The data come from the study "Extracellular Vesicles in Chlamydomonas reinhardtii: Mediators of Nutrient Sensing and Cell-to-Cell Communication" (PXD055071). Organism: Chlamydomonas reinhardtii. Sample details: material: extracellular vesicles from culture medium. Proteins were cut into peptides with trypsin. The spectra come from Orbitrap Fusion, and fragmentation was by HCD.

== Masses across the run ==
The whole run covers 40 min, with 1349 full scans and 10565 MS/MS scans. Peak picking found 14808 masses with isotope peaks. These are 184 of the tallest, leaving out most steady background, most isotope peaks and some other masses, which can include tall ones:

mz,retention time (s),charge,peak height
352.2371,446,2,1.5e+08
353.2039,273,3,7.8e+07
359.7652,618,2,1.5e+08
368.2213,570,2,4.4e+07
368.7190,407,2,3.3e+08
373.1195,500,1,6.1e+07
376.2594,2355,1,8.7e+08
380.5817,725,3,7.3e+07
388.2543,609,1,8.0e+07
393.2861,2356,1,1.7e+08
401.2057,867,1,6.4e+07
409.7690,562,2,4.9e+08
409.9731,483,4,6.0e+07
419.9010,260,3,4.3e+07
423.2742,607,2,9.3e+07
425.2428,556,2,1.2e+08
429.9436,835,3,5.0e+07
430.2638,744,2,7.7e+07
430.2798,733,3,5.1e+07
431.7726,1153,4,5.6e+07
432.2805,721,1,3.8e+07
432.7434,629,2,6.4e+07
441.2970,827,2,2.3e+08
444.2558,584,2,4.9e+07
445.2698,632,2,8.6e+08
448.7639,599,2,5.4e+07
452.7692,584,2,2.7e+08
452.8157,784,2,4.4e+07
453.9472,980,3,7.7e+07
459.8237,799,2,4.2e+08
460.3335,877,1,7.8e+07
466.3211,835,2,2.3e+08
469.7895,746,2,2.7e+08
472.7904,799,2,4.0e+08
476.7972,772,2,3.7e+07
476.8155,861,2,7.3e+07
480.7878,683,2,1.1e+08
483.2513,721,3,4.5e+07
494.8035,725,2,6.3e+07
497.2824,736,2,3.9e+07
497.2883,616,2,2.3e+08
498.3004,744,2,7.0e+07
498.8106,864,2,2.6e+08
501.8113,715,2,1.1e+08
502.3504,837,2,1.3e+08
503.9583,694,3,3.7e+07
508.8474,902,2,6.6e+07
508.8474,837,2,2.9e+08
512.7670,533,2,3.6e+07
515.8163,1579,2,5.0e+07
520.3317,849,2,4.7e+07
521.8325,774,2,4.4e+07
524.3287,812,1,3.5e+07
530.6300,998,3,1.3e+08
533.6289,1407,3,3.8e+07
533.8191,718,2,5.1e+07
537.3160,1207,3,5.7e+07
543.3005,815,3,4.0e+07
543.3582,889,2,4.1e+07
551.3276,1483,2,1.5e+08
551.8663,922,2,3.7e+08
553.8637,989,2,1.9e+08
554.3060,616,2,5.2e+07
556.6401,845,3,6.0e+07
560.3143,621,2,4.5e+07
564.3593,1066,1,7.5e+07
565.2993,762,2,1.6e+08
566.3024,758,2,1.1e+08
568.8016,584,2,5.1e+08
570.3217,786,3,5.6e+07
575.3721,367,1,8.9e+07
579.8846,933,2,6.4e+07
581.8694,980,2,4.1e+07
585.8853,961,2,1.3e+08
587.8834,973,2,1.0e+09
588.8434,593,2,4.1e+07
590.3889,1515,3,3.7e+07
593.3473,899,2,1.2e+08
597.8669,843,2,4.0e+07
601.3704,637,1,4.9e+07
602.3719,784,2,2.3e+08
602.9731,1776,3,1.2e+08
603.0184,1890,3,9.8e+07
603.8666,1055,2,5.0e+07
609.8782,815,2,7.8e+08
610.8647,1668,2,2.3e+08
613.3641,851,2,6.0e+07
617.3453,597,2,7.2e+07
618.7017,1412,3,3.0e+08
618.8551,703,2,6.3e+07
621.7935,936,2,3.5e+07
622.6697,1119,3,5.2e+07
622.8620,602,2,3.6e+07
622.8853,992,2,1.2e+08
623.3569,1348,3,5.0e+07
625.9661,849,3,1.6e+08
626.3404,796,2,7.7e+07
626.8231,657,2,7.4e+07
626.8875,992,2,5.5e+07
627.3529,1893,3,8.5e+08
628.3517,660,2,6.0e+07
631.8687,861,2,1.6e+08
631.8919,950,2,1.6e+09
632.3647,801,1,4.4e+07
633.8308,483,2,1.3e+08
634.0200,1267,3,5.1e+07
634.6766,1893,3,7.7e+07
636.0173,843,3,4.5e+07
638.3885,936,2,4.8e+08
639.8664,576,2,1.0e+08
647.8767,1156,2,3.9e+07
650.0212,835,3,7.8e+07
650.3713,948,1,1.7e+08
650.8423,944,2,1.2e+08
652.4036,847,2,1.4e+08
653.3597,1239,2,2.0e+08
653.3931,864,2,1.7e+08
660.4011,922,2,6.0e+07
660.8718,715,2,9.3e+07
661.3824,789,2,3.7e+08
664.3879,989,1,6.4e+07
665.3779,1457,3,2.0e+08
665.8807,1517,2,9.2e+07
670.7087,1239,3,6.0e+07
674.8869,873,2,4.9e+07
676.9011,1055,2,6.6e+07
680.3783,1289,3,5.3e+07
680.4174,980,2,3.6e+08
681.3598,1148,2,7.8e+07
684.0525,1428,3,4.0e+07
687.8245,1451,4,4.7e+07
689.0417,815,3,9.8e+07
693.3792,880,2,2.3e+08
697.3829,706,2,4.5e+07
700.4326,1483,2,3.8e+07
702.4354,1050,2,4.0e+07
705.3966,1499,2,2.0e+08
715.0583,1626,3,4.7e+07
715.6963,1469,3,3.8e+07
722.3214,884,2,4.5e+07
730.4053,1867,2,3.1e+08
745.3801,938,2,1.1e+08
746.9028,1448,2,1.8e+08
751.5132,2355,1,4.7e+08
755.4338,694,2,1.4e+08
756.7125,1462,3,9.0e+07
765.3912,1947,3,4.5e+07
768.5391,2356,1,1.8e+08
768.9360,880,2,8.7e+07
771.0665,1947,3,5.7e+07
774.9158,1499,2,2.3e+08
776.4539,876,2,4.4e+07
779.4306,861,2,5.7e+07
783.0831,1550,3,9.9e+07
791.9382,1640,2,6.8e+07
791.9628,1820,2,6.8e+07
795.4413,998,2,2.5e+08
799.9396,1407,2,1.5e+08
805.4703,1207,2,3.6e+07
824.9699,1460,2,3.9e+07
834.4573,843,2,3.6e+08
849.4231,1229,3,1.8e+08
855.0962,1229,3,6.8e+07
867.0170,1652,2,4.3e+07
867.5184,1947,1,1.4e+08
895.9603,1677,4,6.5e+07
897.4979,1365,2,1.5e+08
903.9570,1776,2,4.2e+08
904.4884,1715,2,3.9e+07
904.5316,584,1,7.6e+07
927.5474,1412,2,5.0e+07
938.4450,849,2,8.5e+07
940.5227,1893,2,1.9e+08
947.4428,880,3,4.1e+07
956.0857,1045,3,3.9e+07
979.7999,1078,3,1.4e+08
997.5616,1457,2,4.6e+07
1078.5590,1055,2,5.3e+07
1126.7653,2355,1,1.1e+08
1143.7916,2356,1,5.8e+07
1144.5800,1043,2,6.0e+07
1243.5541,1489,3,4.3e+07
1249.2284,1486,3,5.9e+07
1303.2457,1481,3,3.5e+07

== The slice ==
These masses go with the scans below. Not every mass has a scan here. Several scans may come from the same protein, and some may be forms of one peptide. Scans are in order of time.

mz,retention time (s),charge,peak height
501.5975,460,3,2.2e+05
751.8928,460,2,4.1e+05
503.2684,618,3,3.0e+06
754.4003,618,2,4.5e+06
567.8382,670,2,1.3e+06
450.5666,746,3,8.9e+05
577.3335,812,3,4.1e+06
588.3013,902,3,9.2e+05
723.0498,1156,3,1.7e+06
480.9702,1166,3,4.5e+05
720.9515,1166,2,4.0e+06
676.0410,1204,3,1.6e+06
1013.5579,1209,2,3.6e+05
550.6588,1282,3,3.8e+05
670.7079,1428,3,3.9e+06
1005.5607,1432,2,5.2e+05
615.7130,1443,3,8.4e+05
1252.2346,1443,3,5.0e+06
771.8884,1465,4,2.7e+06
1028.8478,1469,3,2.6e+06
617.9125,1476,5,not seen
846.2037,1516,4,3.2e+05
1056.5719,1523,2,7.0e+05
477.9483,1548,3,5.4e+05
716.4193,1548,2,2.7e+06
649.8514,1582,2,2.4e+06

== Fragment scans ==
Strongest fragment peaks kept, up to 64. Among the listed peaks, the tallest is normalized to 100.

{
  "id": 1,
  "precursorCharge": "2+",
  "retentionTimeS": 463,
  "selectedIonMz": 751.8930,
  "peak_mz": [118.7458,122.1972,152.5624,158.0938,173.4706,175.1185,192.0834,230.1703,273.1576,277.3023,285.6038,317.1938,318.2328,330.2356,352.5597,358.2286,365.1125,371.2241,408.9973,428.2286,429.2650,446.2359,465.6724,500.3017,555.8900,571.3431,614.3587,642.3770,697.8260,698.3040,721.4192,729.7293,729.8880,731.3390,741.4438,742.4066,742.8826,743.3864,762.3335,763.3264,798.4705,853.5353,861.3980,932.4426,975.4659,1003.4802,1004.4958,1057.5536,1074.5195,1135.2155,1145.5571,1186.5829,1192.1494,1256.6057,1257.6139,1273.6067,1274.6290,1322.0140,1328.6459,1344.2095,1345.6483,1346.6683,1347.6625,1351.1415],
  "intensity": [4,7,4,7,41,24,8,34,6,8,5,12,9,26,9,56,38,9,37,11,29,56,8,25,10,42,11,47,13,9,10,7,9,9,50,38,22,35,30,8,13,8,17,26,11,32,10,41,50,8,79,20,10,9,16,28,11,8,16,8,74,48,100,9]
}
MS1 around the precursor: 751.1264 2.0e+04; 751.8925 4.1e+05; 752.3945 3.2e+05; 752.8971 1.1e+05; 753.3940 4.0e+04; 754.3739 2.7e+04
Peaks accounted for: y1 at 175.1185; y3 at 317.1938; y4 at 446.2359; y8 at 762.3335; y9 at 861.3980; y10 at 932.4426; y11 at 1003.4802; y12 at 1074.5195; y13 at 1145.5571; b1 at 358.2286; b2 at 429.2650; b3 at 500.3017; b4 at 571.3431; b5 at 642.3770; b6 at 741.4438; b7 at 798.4705; b10 at 1057.5536; b11 at 1186.5829; b12 at 1257.6139; b13 at 1328.6459; y1-NH3 at 158.0938; y4-H2O at 428.2286; a1 at 330.2356; parent-H2O++ at 742.8826; parent-NH3++ at 743.3864; intact tag at 230.1703
Putative peptide: [TMT6plex]-QAAAAVGSGDEAAR (prob. 99%)

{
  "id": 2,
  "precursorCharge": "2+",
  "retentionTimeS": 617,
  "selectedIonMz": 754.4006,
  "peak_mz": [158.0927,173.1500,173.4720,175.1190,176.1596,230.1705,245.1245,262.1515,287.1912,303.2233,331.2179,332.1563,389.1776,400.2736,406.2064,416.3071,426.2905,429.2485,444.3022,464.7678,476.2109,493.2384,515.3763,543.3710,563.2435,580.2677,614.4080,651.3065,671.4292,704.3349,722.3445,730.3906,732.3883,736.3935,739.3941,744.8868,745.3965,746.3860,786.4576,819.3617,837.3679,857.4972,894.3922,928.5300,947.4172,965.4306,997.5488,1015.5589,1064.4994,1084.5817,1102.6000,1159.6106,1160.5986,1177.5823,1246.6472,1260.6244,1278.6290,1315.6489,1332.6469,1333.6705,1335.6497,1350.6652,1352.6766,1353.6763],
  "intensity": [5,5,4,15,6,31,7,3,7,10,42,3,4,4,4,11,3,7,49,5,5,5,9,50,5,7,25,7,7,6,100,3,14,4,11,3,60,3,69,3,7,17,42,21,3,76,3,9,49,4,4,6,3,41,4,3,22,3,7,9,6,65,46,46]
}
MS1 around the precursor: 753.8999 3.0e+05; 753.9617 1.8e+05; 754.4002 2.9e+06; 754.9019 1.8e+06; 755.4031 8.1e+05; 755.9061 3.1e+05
Peaks accounted for: y1 at 175.1190; y2 at 262.1515; y4 at 406.2064; y5 at 493.2384; y6 at 580.2677; y7 at 651.3065; y8 at 722.3445; y9 at 837.3679; y10 at 894.3922; y11 at 965.4306; y12 at 1064.4994; y13 at 1177.5823; b1 at 331.2179; b2 at 444.3022; b3 at 543.3710; b4 at 614.4080; b5 at 671.4292; b6 at 786.4576; b7 at 857.4972; b8 at 928.5300; b9 at 1015.5589; b10 at 1102.6000; b11 at 1159.6106; b12 at 1246.6472; b13 at 1333.6705; y1-NH3 at 158.0927; y2-NH3 at 245.1245; y3-NH3 at 332.1563; y4-NH3 at 389.1776; y5-NH3 at 476.2109; y6-NH3 at 563.2435; y8-H2O at 704.3349; y9-H2O at 819.3617; y11-H2O at 947.4172; b2-H2O at 426.2905; b9-H2O at 997.5488; b10-H2O at 1084.5817; a1 at 303.2233; a2 at 416.3071; a3 at 515.3763; parent-H2O++ at 745.3965; intact tag at 230.1705
Putative peptide: [TMT6plex]-TLVAGDAASSGSSR (prob. 99%)

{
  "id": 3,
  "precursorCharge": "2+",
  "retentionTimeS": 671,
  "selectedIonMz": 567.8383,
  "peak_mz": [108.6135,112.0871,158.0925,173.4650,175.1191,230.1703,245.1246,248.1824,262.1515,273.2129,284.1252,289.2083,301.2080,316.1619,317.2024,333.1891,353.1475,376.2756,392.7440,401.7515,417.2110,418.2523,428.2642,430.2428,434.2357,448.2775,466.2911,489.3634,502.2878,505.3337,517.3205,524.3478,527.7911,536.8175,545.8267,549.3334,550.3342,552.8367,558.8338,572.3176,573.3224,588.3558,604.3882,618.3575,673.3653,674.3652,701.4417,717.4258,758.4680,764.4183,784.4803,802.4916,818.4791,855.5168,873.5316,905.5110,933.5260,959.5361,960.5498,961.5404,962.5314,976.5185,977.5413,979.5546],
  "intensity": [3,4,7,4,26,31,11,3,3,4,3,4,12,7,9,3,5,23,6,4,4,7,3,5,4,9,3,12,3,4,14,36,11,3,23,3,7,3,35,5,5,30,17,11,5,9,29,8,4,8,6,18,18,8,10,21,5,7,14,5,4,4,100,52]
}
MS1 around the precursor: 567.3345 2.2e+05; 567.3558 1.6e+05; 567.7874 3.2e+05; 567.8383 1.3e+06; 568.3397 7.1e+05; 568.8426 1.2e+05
Peaks accounted for: y1 at 175.1191; y2 at 262.1515; y3 at 333.1891; y4 at 434.2357; y6 at 618.3575; y7 at 717.4258; y8 at 818.4791; b1 at 317.2024; b2 at 418.2523; b3 at 517.3205; b4 at 588.3558; b5 at 701.4417; b6 at 802.4916; b7 at 873.5316; b8 at 960.5498; y1-NH3 at 158.0925; y2-NH3 at 245.1246; y3-NH3 at 316.1619; y4-NH3 at 417.2110; b6-H2O at 784.4803; b7-H2O at 855.5168; a1 at 289.2083; parent-H2O++ at 558.8338; immonium R-NH3 at 112.0871; intact tag at 230.1703
Putative peptide: [TMT6plex]-STVALTASR (prob. 99%)

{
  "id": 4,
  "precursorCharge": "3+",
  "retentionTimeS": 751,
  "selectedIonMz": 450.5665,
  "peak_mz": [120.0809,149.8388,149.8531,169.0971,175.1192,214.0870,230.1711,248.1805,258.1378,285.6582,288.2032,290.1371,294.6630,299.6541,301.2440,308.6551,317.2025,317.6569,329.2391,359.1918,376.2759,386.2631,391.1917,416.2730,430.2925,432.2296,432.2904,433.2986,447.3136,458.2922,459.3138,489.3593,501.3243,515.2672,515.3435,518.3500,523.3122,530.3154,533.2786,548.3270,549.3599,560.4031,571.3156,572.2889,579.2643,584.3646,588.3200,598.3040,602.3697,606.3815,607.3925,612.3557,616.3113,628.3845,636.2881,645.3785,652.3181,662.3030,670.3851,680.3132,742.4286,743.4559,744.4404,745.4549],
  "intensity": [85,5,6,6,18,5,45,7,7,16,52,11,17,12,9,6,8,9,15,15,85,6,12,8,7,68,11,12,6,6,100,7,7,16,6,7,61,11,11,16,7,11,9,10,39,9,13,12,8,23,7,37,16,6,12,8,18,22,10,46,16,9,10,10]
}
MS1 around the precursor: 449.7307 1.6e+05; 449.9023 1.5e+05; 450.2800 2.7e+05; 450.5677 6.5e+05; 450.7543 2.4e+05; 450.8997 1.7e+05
Peaks accounted for: y1 at 376.2759; y2 at 523.3122; y3 at 670.3851; b1 at 317.2025; b2 at 432.2296; b3 at 579.2643; b4 at 680.3132; y2-CH4SO at 459.3138; y3-CH4SO at 606.3815; b3-CH4SO at 515.2672; b4-CH4SO at 616.3113; b4-H2O at 662.3030; a4 at 652.3181; immonium F at 120.0809; intact tag at 230.1711
Putative peptide: [TMT6plex]-SDM[Oxidation]TFM[Oxidation]K[TMT6plex] (prob. 99%)

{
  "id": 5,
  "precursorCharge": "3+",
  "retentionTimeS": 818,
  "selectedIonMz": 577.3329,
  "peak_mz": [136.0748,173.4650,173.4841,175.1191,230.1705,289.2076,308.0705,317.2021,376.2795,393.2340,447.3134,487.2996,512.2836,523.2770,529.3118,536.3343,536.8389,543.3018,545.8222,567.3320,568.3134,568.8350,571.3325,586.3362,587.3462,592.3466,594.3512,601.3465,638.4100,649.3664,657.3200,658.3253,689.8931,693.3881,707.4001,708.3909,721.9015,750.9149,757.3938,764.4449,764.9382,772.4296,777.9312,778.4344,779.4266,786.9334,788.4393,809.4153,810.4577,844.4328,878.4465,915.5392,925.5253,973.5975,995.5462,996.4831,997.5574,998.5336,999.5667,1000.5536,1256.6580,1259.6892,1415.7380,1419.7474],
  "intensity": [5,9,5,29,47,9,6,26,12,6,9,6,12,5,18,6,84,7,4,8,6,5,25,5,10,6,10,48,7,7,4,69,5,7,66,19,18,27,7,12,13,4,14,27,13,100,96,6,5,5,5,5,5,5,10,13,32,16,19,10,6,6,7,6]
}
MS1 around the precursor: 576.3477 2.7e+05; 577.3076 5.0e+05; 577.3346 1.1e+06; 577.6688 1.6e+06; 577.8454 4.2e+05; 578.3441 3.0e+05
Peaks accounted for: y1 at 175.1191; y5 at 529.3118; y7 at 973.5975; y7++ at 487.2996; y8++ at 536.8389; y9++ at 594.3512; y11++ at 707.4001; b1 at 317.2021; b3 at 543.3018; b4 at 658.3253; b5 at 757.3938; b6 at 844.4328; b7++ at 601.3465; b9++ at 693.3881; b10++ at 721.9015; b11++ at 778.4344; y5-NH3 at 512.2836; b7-H2O++ at 592.3466; a1 at 289.2076; parent-H2O+++ at 571.3325; intact tag at 230.1705
Putative peptide: [TMT6plex]-SPEDVSK[TMT6plex]PSGLR (prob. 99%)

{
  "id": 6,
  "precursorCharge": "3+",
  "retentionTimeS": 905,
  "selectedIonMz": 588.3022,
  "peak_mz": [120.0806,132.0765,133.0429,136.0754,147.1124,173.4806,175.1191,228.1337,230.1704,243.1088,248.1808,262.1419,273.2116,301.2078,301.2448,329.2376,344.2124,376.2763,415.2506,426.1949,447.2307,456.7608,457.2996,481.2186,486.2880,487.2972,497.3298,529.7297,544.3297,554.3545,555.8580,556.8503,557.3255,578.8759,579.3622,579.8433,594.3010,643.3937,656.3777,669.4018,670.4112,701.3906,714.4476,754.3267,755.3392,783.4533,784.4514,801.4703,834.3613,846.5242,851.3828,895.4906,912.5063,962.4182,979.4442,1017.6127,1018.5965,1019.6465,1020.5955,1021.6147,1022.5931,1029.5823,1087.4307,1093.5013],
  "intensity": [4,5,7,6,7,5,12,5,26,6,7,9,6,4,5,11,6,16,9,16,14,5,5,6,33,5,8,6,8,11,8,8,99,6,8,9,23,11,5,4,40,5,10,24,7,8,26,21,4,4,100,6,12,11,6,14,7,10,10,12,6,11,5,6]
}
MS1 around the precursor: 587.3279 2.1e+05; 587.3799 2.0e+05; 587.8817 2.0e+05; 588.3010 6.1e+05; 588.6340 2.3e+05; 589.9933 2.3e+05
Peaks accounted for: y1 at 175.1191; y4 at 447.2307; y5 at 594.3010; y6 at 754.3267; y7 at 851.3828; y7++ at 426.1949; y8 at 979.4442; b1 at 344.2124; b2 at 415.2506; b3 at 486.2880; b4 at 557.3255; b5 at 670.4112; b6 at 784.4514; b7 at 912.5063; y7-NH3 at 834.3613; y8-NH3 at 962.4182; y8-H2O++ at 481.2186; b7-NH3 at 895.4906; int(LN) at 228.1337; int(NQ) at 243.1088; immonium F at 120.0806; immonium C(cam) at 133.0429; intact tag at 230.1704
Putative peptide: [TMT6plex]-NAAALNQPC[Carbamidomethyl]FGQSR (prob. 99%)

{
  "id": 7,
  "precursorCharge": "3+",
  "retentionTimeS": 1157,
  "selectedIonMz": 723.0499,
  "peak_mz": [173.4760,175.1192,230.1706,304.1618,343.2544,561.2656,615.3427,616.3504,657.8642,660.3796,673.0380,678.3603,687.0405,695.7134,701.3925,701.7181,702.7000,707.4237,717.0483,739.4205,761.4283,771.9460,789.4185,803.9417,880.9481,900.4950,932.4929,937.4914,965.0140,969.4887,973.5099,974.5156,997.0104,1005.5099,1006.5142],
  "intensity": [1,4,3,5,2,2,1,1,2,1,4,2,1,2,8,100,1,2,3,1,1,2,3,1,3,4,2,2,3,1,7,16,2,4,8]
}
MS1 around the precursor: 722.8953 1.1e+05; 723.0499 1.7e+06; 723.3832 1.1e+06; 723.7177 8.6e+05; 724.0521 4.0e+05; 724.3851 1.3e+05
Peaks accounted for: y1 at 175.1192; y2 at 304.1618; y4 at 561.2656; y8++ at 616.3504; b1 at 343.2544; b4 at 660.3796; b5 at 789.4185; b9++ at 739.4205; b10++ at 803.9417; b12++ at 932.4929; b13++ at 997.0104; a5 at 761.4283; parent-CH4SO+++ at 701.7181; parent-H2O+++ at 717.0483; intact tag at 230.1706
Putative peptide: [TMT6plex]-LTSEEM[Oxidation]ALK[TMT6plex]EQEER (prob. 90%)

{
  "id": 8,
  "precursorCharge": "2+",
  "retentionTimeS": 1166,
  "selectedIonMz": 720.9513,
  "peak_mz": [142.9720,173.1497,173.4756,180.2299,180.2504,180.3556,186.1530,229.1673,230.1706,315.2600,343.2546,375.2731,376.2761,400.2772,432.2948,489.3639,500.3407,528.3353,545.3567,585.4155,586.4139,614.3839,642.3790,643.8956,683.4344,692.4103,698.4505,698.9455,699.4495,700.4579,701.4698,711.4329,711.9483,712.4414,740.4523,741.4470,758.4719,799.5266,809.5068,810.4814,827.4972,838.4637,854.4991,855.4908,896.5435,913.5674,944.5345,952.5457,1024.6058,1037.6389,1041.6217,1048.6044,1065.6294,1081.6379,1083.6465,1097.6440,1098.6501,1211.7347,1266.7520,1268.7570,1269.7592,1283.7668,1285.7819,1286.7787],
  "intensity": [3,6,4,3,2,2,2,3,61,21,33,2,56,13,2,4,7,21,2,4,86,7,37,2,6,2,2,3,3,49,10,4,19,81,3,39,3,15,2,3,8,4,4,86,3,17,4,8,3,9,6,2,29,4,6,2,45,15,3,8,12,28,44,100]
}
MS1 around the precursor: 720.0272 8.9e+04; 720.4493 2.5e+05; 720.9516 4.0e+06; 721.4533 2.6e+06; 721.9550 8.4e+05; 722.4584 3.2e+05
Peaks accounted for: y1 at 376.2761; y2 at 489.3639; y3 at 586.4139; y4 at 700.4579; y5 at 799.5266; y6 at 913.5674; y7 at 1041.6217; y8 at 1098.6501; b1 at 343.2546; b2 at 400.2772; b3 at 528.3353; b4 at 642.3790; b5 at 741.4470; b6 at 855.4908; b7 at 952.5457; b8 at 1065.6294; y4-NH3 at 683.4344; y6-NH3 at 896.5435; y7-NH3 at 1024.6058; b6-NH3 at 838.4637; b8-NH3 at 1048.6044; a1 at 315.2600; a3 at 500.3407; a4 at 614.3839; a6 at 827.4972; a8 at 1037.6389; parent-H2O++ at 711.9483; parent-NH3++ at 712.4414; intact tag at 230.1706
Putative peptide: [TMT6plex]-IGQNVNPIK[TMT6plex] (prob. 99%)

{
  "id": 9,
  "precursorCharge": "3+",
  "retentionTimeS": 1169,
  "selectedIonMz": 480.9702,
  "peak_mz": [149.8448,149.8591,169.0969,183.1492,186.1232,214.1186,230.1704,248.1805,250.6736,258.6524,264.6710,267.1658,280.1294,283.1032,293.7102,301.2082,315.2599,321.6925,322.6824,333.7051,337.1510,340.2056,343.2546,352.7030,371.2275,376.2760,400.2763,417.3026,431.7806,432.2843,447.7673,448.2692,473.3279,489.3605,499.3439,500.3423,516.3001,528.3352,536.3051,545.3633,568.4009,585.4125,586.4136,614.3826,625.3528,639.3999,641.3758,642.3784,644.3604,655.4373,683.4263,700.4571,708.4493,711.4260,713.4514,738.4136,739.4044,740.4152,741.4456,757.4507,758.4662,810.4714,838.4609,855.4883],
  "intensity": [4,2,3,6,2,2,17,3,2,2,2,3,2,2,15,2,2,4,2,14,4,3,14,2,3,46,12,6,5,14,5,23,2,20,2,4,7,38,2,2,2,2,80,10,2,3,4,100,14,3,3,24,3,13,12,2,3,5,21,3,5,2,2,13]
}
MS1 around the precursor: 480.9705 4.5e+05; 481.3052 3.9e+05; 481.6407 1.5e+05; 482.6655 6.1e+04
Same neutral mass as scan 8, in a different charge state and at about the same time. The peaks in common include scan 8's b3, b4, b5, b6, y1, y2, y3 and y4.
Peaks accounted for: y1 at 376.2760; y2 at 489.3605; y3 at 586.4136; y3++ at 293.7102; y4 at 700.4571; b1 at 343.2546; b2 at 400.2763; b3 at 528.3352; b4 at 642.3784; b5 at 741.4456; b6 at 855.4883; y3-H2O at 568.4009; y4-NH3 at 683.4263; b4-NH3 at 625.3528; b6-NH3 at 838.4609; a1 at 315.2599; a3 at 500.3423; a4 at 614.3826; a5 at 713.4514; int(NV-CO) at 186.1232; int(NV) at 214.1186; intact tag at 230.1704
Putative peptide: [TMT6plex]-IGQNVNPIK[TMT6plex] (prob. 99%)

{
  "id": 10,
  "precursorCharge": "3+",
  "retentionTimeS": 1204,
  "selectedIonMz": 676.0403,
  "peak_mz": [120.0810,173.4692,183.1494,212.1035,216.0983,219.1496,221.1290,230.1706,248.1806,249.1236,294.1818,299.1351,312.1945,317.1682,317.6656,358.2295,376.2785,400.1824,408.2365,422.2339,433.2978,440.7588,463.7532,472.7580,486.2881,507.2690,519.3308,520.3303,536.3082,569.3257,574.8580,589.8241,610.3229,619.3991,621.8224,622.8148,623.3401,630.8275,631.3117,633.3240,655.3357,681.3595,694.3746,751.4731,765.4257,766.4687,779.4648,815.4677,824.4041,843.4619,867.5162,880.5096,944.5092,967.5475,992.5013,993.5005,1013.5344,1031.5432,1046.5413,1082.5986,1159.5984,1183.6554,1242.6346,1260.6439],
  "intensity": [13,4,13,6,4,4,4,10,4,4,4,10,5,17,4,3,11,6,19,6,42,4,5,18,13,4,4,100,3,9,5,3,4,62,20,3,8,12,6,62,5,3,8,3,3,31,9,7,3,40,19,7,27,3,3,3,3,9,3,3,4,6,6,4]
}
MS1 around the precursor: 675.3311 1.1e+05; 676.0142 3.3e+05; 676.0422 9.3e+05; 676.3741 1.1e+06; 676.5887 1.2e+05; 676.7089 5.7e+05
Peaks accounted for: y1 at 376.2785; y2 at 433.2978; y3 at 520.3303; y4 at 619.3991; y5 at 766.4687; y6 at 867.5162; y8 at 1082.5986; y9 at 1183.6554; b1 at 358.2295; b2 at 486.2881; b3 at 633.3240; b5 at 843.4619; b6 at 944.5092; b7 at 1031.5432; b8 at 1159.5984; b9 at 1260.6439; b3-CH4SO at 569.3257; b5-CH4SO at 779.4648; b6-CH4SO at 880.5096; b7-CH4SO at 967.5475; b7-H2O at 1013.5344; b9-H2O at 1242.6346; a5 at 815.4677; int(SQ) at 216.0983; int(TF-CO) at 221.1290; int(TF) at 249.1236; int(PIT-H2O) at 294.1818; int(PIT) at 312.1945; immonium F at 120.0810; intact tag at 230.1706
Putative peptide: [TMT6plex]-QQM[Oxidation]PITSQTFVSGK[TMT6plex] (prob. 99%)

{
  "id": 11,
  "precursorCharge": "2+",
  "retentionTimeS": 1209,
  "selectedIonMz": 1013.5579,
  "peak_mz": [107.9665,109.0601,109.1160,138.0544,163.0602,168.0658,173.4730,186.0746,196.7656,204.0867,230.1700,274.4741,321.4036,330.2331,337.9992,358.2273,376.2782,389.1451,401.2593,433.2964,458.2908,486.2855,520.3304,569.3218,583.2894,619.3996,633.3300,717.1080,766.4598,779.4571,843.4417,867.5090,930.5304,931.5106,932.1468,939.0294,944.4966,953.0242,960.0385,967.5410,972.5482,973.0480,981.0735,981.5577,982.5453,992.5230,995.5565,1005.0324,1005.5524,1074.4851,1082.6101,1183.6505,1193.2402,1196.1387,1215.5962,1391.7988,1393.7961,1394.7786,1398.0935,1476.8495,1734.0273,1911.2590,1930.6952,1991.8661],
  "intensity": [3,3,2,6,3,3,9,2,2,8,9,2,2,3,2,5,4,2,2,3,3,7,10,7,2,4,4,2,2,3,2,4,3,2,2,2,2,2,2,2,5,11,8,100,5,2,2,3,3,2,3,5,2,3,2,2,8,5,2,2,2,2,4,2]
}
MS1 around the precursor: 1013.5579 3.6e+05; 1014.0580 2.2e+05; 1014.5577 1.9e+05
Same neutral mass as scan 10, at another charge and at about the same time. The peaks in common include that scan's y1, y2, y3, y4, y5, y6, y8 and y9.
Peaks accounted for: y1 at 376.2782; y2 at 433.2964; y3 at 520.3304; y4 at 619.3996; y5 at 766.4598; y6 at 867.5090; y7 at 995.5565; y8 at 1082.6101; y9 at 1183.6505; y11 at 1393.7961; b1 at 358.2273; b2 at 486.2855; b3 at 633.3300; b6 at 944.4966; b3-CH4SO at 569.3218; b5-CH4SO at 779.4571; b7-CH4SO at 967.5410; a1 at 330.2331; a2 at 458.2908; parent-CH4SO++ at 981.5577; parent-NH3++ at 1005.0324; intact tag at 230.1700
Putative peptide: [TMT6plex]-QQM[Oxidation]PITSQTFVSGK[TMT6plex] (prob. 99%)

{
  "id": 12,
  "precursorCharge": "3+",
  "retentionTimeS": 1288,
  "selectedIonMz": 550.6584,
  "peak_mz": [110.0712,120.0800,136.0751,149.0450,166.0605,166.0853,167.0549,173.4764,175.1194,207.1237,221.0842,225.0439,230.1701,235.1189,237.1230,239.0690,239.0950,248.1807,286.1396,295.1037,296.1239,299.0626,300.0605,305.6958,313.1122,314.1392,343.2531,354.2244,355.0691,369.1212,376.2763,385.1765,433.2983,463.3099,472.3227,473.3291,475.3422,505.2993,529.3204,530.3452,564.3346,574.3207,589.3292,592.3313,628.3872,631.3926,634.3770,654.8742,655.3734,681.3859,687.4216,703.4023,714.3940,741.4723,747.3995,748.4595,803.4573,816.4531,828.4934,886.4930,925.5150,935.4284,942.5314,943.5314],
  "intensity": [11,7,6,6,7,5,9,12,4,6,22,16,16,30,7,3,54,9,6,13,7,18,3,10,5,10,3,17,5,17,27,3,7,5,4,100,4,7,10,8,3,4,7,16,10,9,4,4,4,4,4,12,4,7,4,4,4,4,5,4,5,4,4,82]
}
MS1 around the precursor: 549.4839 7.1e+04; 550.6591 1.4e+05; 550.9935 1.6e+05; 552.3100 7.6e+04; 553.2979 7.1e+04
Peaks accounted for: y1 at 376.2763; y2 at 473.3291; y3++ at 305.6958; y4++ at 354.2244; b1 at 343.2531; b3 at 529.3204; b4 at 628.3872; b5 at 741.4723; b7 at 943.5314; b9++ at 589.3292; b7-H2O at 925.5150; int(PH-CO) at 207.1237; int(PH) at 235.1189; int(GEV) at 286.1396; immonium H at 110.0712; intact tag at 230.1701
Putative peptide: [TMT6plex]-LGEVLSDPHPK[TMT6plex] (prob. 95%)

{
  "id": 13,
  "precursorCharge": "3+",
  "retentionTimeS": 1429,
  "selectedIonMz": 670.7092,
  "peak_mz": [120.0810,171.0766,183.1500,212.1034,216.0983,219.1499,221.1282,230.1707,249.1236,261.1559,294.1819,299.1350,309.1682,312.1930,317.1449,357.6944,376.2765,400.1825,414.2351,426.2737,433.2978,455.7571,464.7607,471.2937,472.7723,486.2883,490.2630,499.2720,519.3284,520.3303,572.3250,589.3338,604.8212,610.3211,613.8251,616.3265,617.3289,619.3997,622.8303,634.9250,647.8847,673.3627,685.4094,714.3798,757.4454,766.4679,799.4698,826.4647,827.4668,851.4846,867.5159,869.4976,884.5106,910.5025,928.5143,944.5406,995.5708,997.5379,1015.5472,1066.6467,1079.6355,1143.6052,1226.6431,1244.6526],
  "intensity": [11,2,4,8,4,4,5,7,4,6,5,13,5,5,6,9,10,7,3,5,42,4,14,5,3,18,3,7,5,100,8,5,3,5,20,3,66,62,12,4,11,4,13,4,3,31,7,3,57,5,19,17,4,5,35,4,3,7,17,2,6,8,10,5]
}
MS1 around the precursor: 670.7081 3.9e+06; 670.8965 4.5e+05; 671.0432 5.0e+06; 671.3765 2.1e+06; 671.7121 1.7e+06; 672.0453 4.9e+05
Against scan 10, the neutral mass is about 15.99 Da lighter. The peaks in common include scan 10's b2, y1, y2, y3, y4, y5 and y6. Moved by the same mass: scan 10's b3 to 617.3289, b5 to 827.4668, b6 to 928.5143, b7 to 1015.5472, b8 to 1143.6052.
Peaks accounted for: y1 at 376.2765; y2 at 433.2978; y3 at 520.3303; y4 at 619.3997; y5 at 766.4679; y6 at 867.5159; y7 at 995.5708; b2 at 486.2883; b3 at 617.3289; b4 at 714.3798; b5 at 827.4668; b6 at 928.5143; b7 at 1015.5472; b8 at 1143.6052; b9 at 1244.6526; b6-H2O at 910.5025; b7-H2O at 997.5379; b9-H2O at 1226.6431; a3 at 589.3338; a5 at 799.4698; int(SQ) at 216.0983; int(TF-CO) at 221.1282; int(TF) at 249.1236; int(PIT-H2O) at 294.1819; int(TSQ-H2O) at 299.1350; int(PIT) at 312.1930; int(TSQ) at 317.1449; immonium F at 120.0810; intact tag at 230.1707
Putative peptide: [TMT6plex]-QQMPITSQTFVSGK[TMT6plex] (prob. 99%)

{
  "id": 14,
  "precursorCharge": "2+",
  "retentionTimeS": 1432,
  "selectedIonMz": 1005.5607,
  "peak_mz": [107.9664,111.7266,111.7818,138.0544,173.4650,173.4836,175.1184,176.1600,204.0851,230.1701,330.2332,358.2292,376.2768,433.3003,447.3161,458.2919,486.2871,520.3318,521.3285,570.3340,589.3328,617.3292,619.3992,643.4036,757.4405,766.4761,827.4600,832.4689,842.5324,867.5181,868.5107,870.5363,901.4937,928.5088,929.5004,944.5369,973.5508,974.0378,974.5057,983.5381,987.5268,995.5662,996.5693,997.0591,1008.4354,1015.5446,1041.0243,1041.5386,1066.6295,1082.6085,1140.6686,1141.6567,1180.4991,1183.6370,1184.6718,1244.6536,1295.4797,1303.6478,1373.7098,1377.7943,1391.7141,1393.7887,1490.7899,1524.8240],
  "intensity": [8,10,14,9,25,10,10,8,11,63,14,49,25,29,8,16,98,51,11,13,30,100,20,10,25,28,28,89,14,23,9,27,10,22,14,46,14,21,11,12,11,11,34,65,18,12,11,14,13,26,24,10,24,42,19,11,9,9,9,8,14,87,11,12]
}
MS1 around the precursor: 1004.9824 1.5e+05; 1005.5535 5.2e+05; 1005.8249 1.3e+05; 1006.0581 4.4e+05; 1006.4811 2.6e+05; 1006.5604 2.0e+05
Same neutral mass as scan 13, in a different charge state and at about the same time. The peaks in common include scan 13's b9, y1, y2, y3, y4, y5, y6 and y7.
Peaks accounted for: y1 at 376.2768; y2 at 433.3003; y3 at 520.3318; y4 at 619.3992; y5 at 766.4761; y6 at 867.5181; y7 at 995.5662; y8 at 1082.6085; y9 at 1183.6370; y11 at 1393.7887; y12 at 1524.8240; b1 at 358.2292; b2 at 486.2871; b3 at 617.3292; b5 at 827.4600; b6 at 928.5088; b7 at 1015.5446; b9 at 1244.6536; b10 at 1391.7141; b11 at 1490.7899; b10-H2O at 1373.7098; a1 at 330.2332; a2 at 458.2919; a3 at 589.3328; parent-H2O++ at 996.5693; parent-NH3++ at 997.0591; intact tag at 230.1701
Putative peptide: [TMT6plex]-QQMPITSQTFVSGK[TMT6plex] (prob. 99%)

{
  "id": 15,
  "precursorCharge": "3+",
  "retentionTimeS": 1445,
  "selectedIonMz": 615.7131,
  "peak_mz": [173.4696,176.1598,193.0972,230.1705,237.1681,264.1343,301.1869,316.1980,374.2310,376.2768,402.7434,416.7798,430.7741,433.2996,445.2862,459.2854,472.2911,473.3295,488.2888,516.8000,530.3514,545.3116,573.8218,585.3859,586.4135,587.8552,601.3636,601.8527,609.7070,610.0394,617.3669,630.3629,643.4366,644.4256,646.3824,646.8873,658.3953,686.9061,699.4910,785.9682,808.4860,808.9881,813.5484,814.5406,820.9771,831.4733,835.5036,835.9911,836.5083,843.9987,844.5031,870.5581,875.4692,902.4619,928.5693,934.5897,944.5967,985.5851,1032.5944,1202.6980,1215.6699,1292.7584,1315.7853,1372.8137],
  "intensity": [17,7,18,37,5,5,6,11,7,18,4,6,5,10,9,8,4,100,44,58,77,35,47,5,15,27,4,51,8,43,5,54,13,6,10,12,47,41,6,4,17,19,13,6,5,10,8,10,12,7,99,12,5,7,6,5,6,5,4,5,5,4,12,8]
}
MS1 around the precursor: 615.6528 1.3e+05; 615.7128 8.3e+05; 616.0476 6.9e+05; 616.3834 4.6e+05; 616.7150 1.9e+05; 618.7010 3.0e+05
Peaks accounted for: y1 at 376.2768; y2 at 473.3295; y2++ at 237.1681; y3 at 586.4135; y4 at 699.4910; y5 at 813.5484; y6 at 985.5851; b2++ at 374.2310; b3++ at 430.7741; b4 at 1032.5944; b4++ at 516.8000; b5++ at 573.8218; b6++ at 630.3629; b7 at 1372.8137; b7++ at 686.9061; parent-H2O+++ at 609.7070; parent-NH3+++ at 610.0394; intact tag at 230.1705
Putative peptide: [TMT6plex]-K[TMT6plex]C[Carbamidomethyl]ID[Carbamidomethyl]NLLPK[TMT6plex] (prob. 70%)

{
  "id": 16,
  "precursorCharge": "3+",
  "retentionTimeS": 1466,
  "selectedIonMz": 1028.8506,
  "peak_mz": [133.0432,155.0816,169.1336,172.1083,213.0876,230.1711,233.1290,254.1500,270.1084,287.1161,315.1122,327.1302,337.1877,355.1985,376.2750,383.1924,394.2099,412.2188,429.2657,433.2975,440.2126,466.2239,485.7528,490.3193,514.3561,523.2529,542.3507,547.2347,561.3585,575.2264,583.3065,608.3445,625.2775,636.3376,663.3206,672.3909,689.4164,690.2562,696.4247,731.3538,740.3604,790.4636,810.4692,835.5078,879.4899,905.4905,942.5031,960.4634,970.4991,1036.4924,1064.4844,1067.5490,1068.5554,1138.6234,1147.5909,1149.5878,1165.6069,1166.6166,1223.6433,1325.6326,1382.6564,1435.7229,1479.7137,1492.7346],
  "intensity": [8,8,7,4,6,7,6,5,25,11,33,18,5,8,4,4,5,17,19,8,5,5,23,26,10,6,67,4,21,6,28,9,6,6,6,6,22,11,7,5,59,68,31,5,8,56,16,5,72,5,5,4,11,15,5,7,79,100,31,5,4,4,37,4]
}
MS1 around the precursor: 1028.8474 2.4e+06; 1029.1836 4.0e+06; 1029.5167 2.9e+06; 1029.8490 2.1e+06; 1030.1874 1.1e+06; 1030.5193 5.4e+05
Peaks accounted for: y1 at 376.2750; y2 at 433.2975; y3 at 490.3193; y4 at 561.3585; y5 at 689.4164; y6 at 790.4636; y7 at 905.4905; y8 at 1068.5554; y9 at 1165.6069; y9++ at 583.3065; y10 at 1325.6326; y10++ at 663.3206; y11 at 1382.6564; y12 at 1479.7137; y12++ at 740.3604; b2 at 429.2657; b3 at 542.3507; b5 at 696.4247; b6 at 810.4692; b7 at 970.4991; b8 at 1067.5490; b9 at 1166.6166; b10 at 1223.6433; b12 at 1435.7229; b13 at 1492.7346; y5-NH3 at 672.3909; y9-H2O at 1147.5909; y12-H2O++ at 731.3538; b9-NH3 at 1149.5878; a3 at 514.3561; a7 at 942.5031; a9 at 1138.6234; int(PG) at 155.0816; int(PD) at 213.0876; int(PVG) at 254.1500; int(GPD) at 270.1084; int(PGC[Carbamidomethyl]) at 315.1122; int(GPDG) at 327.1302; int(PDGL) at 383.1924; int(PVGPDG) at 523.2529; int(PGC[Carbamidomethyl]PY) at 575.2264; int(PGNC[Carbamidomethyl]PV) at 625.2775; int(PGC[Carbamidomethyl]PYN[Deamidated]) at 690.2562; immonium C(cam) at 133.0432; intact tag at 230.1711
Putative peptide: [TMT6plex]-AQLPGNC[Carbamidomethyl]PVGPDGLPGC[Carbamidomethyl]PYN[Deamidated]TQAGGK[TMT6plex] (prob. 99%)

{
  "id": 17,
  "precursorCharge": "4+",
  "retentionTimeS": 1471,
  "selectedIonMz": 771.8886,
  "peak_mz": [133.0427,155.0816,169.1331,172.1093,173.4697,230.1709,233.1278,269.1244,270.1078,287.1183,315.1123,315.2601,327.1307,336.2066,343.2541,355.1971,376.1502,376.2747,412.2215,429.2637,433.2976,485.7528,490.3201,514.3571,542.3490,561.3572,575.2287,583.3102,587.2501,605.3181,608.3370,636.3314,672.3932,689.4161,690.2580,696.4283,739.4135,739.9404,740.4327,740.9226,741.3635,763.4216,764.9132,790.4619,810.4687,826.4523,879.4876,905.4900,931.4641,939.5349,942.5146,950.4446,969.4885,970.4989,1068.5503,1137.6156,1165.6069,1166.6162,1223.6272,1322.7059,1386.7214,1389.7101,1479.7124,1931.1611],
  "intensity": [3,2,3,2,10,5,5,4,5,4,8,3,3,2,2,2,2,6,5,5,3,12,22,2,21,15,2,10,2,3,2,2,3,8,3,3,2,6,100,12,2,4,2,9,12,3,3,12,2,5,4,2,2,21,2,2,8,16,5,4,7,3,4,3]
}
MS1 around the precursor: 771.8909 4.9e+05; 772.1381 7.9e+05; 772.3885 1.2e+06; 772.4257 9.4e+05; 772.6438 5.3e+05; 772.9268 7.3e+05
Same neutral mass as scan 16, in a different charge state and at about the same time. Shared peaks include scan 16's y4, y5, y6, y7, y8, y9, y9++ and y12.
Peaks accounted for: y1 at 376.2747; y2 at 433.2976; y3 at 490.3201; y4 at 561.3572; y5 at 689.4161; y6 at 790.4619; y7 at 905.4900; y8 at 1068.5503; y9 at 1165.6069; y9++ at 583.3102; y12 at 1479.7124; b2 at 429.2637; b3 at 542.3490; b5 at 696.4283; b6 at 810.4687; b7 at 970.4989; b9 at 1166.6162; y5-NH3 at 672.3932; a3 at 514.3571; int(PG) at 155.0816; int(PGN) at 269.1244; int(GPD) at 270.1078; int(PGC[Carbamidomethyl]) at 315.1123; int(GPDG) at 327.1307; int(PYN[Deamidated]) at 376.1502; int(PGC[Carbamidomethyl]PY) at 575.2287; int(PGC[Carbamidomethyl]PYN[Deamidated]) at 690.2580; immonium C(cam) at 133.0427; intact tag at 230.1709
Putative peptide: [TMT6plex]-AQLPGNC[Carbamidomethyl]PVGPDGLPGC[Carbamidomethyl]PYN[Deamidated]TQAGGK[TMT6plex] (prob. 99%)

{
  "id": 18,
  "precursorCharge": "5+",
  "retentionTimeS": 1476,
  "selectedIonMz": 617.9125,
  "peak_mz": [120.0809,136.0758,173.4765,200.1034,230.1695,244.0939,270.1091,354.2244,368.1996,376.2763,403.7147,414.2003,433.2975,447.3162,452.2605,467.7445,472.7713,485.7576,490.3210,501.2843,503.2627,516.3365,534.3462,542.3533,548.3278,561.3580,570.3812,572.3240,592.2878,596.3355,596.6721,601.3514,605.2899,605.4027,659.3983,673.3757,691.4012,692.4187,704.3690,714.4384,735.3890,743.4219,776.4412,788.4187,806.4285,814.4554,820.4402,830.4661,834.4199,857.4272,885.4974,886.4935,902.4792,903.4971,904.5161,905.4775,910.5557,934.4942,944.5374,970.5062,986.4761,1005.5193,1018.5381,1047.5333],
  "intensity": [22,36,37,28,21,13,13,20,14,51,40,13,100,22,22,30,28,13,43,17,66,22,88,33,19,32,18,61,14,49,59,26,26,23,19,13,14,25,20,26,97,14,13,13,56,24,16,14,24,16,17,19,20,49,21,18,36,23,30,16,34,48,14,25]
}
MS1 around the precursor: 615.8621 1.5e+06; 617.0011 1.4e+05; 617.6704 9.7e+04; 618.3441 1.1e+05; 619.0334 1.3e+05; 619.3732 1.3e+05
Peaks accounted for: y1 at 376.2763; y2 at 433.2975; y3 at 490.3210; y4 at 561.3580; y7 at 905.4775; b3 at 542.3533; b7 at 970.5062; immonium Y at 136.0758; intact tag at 230.1695
Putative peptide: [TMT6plex]-AQLPGNC[Carbamidomethyl]PVGPDGLPGC[Carbamidomethyl]PYN[Deamidated]TQAGGK[TMT6plex] picked at isotope +1 (prob. 65%); or [TMT6plex]-AQLPGNC[Carbamidomethyl]PVGPDGLPGC[Carbamidomethyl]PYNTQ[Deamidated]AGGK[TMT6plex] picked at isotope +1 (prob. 15%)

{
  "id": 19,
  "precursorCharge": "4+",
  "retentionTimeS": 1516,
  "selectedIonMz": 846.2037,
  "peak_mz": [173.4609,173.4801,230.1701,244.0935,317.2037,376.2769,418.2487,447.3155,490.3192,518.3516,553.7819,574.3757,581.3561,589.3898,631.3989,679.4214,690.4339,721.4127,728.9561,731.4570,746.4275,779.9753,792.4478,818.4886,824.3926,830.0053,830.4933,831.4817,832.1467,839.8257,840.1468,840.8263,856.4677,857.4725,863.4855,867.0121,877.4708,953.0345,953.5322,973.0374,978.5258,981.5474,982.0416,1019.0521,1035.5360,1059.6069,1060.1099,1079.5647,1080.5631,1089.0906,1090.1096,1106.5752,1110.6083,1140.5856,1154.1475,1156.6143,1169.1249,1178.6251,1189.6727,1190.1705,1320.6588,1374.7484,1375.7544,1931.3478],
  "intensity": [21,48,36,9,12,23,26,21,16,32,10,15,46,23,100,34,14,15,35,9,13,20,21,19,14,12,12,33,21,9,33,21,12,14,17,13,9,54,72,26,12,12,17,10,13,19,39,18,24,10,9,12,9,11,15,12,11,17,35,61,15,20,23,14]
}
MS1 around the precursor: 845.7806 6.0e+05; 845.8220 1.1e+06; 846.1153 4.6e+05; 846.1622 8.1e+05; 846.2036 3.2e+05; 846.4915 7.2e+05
Peaks accounted for: none made
Putative peptide: no confident match

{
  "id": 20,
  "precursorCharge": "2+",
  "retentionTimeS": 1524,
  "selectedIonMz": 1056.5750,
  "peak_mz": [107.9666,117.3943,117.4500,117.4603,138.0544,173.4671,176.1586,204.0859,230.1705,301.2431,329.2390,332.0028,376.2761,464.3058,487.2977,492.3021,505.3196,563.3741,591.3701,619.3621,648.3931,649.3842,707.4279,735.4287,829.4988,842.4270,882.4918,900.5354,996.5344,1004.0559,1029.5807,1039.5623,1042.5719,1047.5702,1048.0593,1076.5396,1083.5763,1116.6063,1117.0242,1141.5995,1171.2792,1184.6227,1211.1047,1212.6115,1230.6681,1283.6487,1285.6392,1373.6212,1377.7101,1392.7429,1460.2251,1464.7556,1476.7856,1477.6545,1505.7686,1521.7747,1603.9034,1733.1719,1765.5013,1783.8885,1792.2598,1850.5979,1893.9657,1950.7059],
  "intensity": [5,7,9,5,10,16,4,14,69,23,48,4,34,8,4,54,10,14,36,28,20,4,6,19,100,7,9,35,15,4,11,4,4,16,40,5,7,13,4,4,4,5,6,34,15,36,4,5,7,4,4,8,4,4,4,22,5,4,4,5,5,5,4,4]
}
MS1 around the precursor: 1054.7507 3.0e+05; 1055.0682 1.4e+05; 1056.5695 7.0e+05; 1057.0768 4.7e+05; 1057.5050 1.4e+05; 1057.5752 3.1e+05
Peaks accounted for: y1 at 376.2761; y2 at 505.3196; y3 at 619.3621; y5 at 829.4988; y6 at 900.5354; y7 at 1029.5807; y8 at 1116.6063; y10 at 1377.7101; y11 at 1464.7556; y12 at 1521.7747; b1 at 329.2390; b2 at 492.3021; b3 at 591.3701; b4 at 648.3931; b5 at 735.4287; b6 at 882.4918; b7 at 996.5344; b8 at 1083.5763; b9 at 1212.6115; b10 at 1283.6487; a1 at 301.2431; a2 at 464.3058; a3 at 563.3741; a5 at 707.4279; a9 at 1184.6227; parent-H2O++ at 1047.5702; parent-NH3++ at 1048.0593; intact tag at 230.1705
Putative peptide: [TMT6plex]-VYVGSFNSEAPINEK[TMT6plex] (prob. 99%)

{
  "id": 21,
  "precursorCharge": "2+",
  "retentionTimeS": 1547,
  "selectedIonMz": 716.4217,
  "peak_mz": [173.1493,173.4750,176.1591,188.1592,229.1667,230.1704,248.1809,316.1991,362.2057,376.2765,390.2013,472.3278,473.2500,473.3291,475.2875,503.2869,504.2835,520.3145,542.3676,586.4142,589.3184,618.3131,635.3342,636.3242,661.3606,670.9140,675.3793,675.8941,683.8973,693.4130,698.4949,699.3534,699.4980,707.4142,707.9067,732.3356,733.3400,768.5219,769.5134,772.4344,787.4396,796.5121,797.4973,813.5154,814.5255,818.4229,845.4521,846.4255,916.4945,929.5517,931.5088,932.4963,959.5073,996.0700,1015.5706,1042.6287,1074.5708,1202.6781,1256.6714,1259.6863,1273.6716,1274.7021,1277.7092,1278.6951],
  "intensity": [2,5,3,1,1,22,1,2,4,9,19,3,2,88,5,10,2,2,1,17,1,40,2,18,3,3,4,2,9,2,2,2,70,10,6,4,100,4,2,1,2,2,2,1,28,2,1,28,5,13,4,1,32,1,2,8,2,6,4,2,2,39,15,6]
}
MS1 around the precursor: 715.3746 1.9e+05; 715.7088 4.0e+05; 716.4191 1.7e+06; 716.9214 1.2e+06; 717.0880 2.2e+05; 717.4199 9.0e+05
Peaks accounted for: y1 at 376.2765; y2 at 473.3291; y3 at 586.4142; y4 at 699.4980; y5 at 814.5255; y6 at 929.5517; y7 at 1042.6287; b1 at 390.2013; b2 at 503.2869; b3 at 618.3131; b4 at 733.3400; b5 at 846.4255; b6 at 959.5073; y5-NH3 at 797.4973; a1 at 362.2057; a2 at 475.2875; a6 at 931.5088; parent-H2O++ at 707.4142; parent-NH3++ at 707.9067; intact tag at 230.1704
Putative peptide: [TMT6plex]-C[Carbamidomethyl]IDN[Deamidated]LLPK[TMT6plex] (prob. 99%)

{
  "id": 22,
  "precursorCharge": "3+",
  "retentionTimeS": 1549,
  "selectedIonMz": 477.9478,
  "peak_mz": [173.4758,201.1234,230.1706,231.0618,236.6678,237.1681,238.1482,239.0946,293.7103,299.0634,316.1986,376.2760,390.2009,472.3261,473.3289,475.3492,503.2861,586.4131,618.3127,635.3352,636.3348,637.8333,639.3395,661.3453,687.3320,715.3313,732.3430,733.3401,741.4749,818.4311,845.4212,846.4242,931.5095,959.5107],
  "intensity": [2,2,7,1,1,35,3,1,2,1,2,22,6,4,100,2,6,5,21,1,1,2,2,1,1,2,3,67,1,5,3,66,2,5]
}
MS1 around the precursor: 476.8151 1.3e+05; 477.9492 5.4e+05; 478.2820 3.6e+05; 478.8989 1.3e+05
The same neutral mass as scan 21, at another charge and at about the same time. Recurring here: that scan's b2, b3, b4, b5, b6, y1, y2 and y3.
Peaks accounted for: y1 at 376.2760; y2 at 473.3289; y2++ at 237.1681; y3 at 586.4131; y3++ at 293.7103; b1 at 390.2009; b2 at 503.2861; b3 at 618.3127; b4 at 733.3401; b5 at 846.4242; b6 at 959.5107; b4-H2O at 715.3313; a5 at 818.4311; a6 at 931.5095; int(DN[Deamidated]) at 231.0618; intact tag at 230.1706
Putative peptide: [TMT6plex]-C[Carbamidomethyl]IDN[Deamidated]LLPK[TMT6plex] (prob. 99%)

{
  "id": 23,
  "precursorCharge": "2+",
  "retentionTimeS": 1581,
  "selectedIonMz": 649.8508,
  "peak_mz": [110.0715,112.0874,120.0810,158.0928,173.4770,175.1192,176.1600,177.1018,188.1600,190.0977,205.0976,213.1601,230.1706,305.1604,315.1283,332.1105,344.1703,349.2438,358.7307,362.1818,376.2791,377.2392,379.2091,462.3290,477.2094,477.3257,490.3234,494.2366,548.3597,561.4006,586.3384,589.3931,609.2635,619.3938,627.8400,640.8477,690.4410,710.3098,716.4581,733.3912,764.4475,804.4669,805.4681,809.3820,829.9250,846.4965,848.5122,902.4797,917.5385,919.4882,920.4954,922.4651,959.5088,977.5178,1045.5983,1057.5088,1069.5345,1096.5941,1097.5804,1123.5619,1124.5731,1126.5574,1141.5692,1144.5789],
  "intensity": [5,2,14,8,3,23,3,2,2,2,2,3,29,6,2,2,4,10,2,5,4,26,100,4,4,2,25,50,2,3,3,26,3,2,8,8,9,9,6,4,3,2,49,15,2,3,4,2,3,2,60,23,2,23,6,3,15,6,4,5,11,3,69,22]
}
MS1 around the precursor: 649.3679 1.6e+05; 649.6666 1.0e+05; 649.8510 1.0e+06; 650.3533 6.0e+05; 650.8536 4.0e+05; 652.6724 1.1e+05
Peaks accounted for: y1 at 175.1192; y3 at 379.2091; y4 at 494.2366; y5 at 609.2635; y6 at 710.3098; y7 at 809.3820; y8 at 922.4651; b1 at 377.2392; b2 at 490.3234; b3 at 589.3931; b4 at 690.4410; b5 at 805.4681; b6 at 920.4954; b7 at 977.5178; y1-NH3 at 158.0928; y2-NH3 at 305.1604; y3-NH3 at 362.1818; y4-NH3 at 477.2094; b6-H2O at 902.4797; b7-H2O at 959.5088; a1 at 349.2438; a2 at 462.3290; a3 at 561.4006; parent-H2O++ at 640.8477; int(GF-CO) at 177.1018; int(GF) at 205.0976; int(LV) at 213.1601; int(TDD) at 332.1105; immonium R-NH3 at 112.0874; immonium F at 120.0810; intact tag at 230.1706
Putative peptide: [TMT6plex]-FLVTDDGFR (prob. 99%)

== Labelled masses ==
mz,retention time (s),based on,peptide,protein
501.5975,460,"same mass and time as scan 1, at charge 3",[TMT6plex]-QAAAAVGSGDEAAR,Uncharacterized protein (A0A2K3DZW8)
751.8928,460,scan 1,[TMT6plex]-QAAAAVGSGDEAAR,Uncharacterized protein (A0A2K3DZW8)
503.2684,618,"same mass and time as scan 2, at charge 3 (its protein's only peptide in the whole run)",[TMT6plex]-TLVAGDAASSGSSR,CoA carboxyltransferase N-terminal domain-containing protein (A0A2K3D1L8) (rests on one peptide)
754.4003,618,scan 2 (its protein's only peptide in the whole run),[TMT6plex]-TLVAGDAASSGSSR,CoA carboxyltransferase N-terminal domain-containing protein (A0A2K3D1L8) (rests on one peptide)
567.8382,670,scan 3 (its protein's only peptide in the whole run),[TMT6plex]-STVALTASR,RNA cytidine acetyltransferase (A0A2K3DYI2) (rests on one peptide)
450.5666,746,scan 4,[TMT6plex]-SDM[Oxidation]TFM[Oxidation]K[TMT6plex],FAS1 domain-containing protein (A0A2K3DDA0)
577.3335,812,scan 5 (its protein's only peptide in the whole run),[TMT6plex]-SPEDVSK[TMT6plex]PSGLR,Dynamin-related GTPase (A0A2K3E0G2) (rests on one peptide)
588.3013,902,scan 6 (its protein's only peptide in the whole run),[TMT6plex]-NAAALNQPC[Carbamidomethyl]FGQSR,Uncharacterized protein (A8HZF9) (rests on one peptide)
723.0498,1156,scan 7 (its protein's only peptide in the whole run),[TMT6plex]-LTSEEM[Oxidation]ALK[TMT6plex]EQEER,Uncharacterized protein (A0A2K3DEX7) (rests on one peptide)
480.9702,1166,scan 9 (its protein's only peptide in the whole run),[TMT6plex]-IGQNVNPIK[TMT6plex],psaD (rests on one peptide)
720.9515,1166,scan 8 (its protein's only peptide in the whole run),[TMT6plex]-IGQNVNPIK[TMT6plex],psaD (rests on one peptide)
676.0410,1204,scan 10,[TMT6plex]-QQM[Oxidation]PITSQTFVSGK[TMT6plex],a variant or close relative of FAS1 domain-containing protein (A0A2K3DDA0)
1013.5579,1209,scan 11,[TMT6plex]-QQM[Oxidation]PITSQTFVSGK[TMT6plex],a variant or close relative of FAS1 domain-containing protein (A0A2K3DDA0)
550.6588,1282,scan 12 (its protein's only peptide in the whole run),[TMT6plex]-LGEVLSDPHPK[TMT6plex],TOG domain-containing protein (A0A2K3E5R0) (rests on one peptide)
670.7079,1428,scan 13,[TMT6plex]-QQMPITSQTFVSGK[TMT6plex],a variant or close relative of FAS1 domain-containing protein (A0A2K3DDA0)
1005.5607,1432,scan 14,[TMT6plex]-QQMPITSQTFVSGK[TMT6plex],a variant or close relative of FAS1 domain-containing protein (A0A2K3DDA0)
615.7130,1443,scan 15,[TMT6plex]-K[TMT6plex]C[Carbamidomethyl]ID[Carbamidomethyl]NLLPK[TMT6plex] (uncertain),"FAS1 domain-containing protein (A0A2K3DDA0), if the peptide is right"
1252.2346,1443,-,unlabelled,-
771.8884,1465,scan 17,[TMT6plex]-AQLPGNC[Carbamidomethyl]PVGPDGLPGC[Carbamidomethyl]PYN[Deamidated]TQAGGK[TMT6plex],FAS1 domain-containing protein (A0A2K3DDA0)
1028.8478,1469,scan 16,[TMT6plex]-AQLPGNC[Carbamidomethyl]PVGPDGLPGC[Carbamidomethyl]PYN[Deamidated]TQAGGK[TMT6plex],FAS1 domain-containing protein (A0A2K3DDA0)
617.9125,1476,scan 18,[TMT6plex]-AQLPGNC[Carbamidomethyl]PVGPDGLPGC[Carbamidomethyl]PYN[Deamidated]TQAGGK[TMT6plex] picked at isotope +1 (uncertain),"FAS1 domain-containing protein (A0A2K3DDA0), if the peptide is right"
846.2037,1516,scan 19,unlabelled,-
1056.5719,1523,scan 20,[TMT6plex]-VYVGSFNSEAPINEK[TMT6plex],Uncharacterized protein (A0A2K3DMQ6)
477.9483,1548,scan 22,[TMT6plex]-C[Carbamidomethyl]IDN[Deamidated]LLPK[TMT6plex],FAS1 domain-containing protein (A0A2K3DDA0)
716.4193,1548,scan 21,[TMT6plex]-C[Carbamidomethyl]IDN[Deamidated]LLPK[TMT6plex],FAS1 domain-containing protein (A0A2K3DDA0)
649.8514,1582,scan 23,[TMT6plex]-FLVTDDGFR,FAS1 domain-containing protein (A0A2K3DDA0)

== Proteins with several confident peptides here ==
- Scans 4, 10, 11, 13, 14, 16, 17, 21, 22 and 23: 5 peptides of FAS1 domain-containing protein (CHLRE_09g394200v5, A0A2K3DDA0) or of its close relatives. Scans 15 and 18 may belong here too.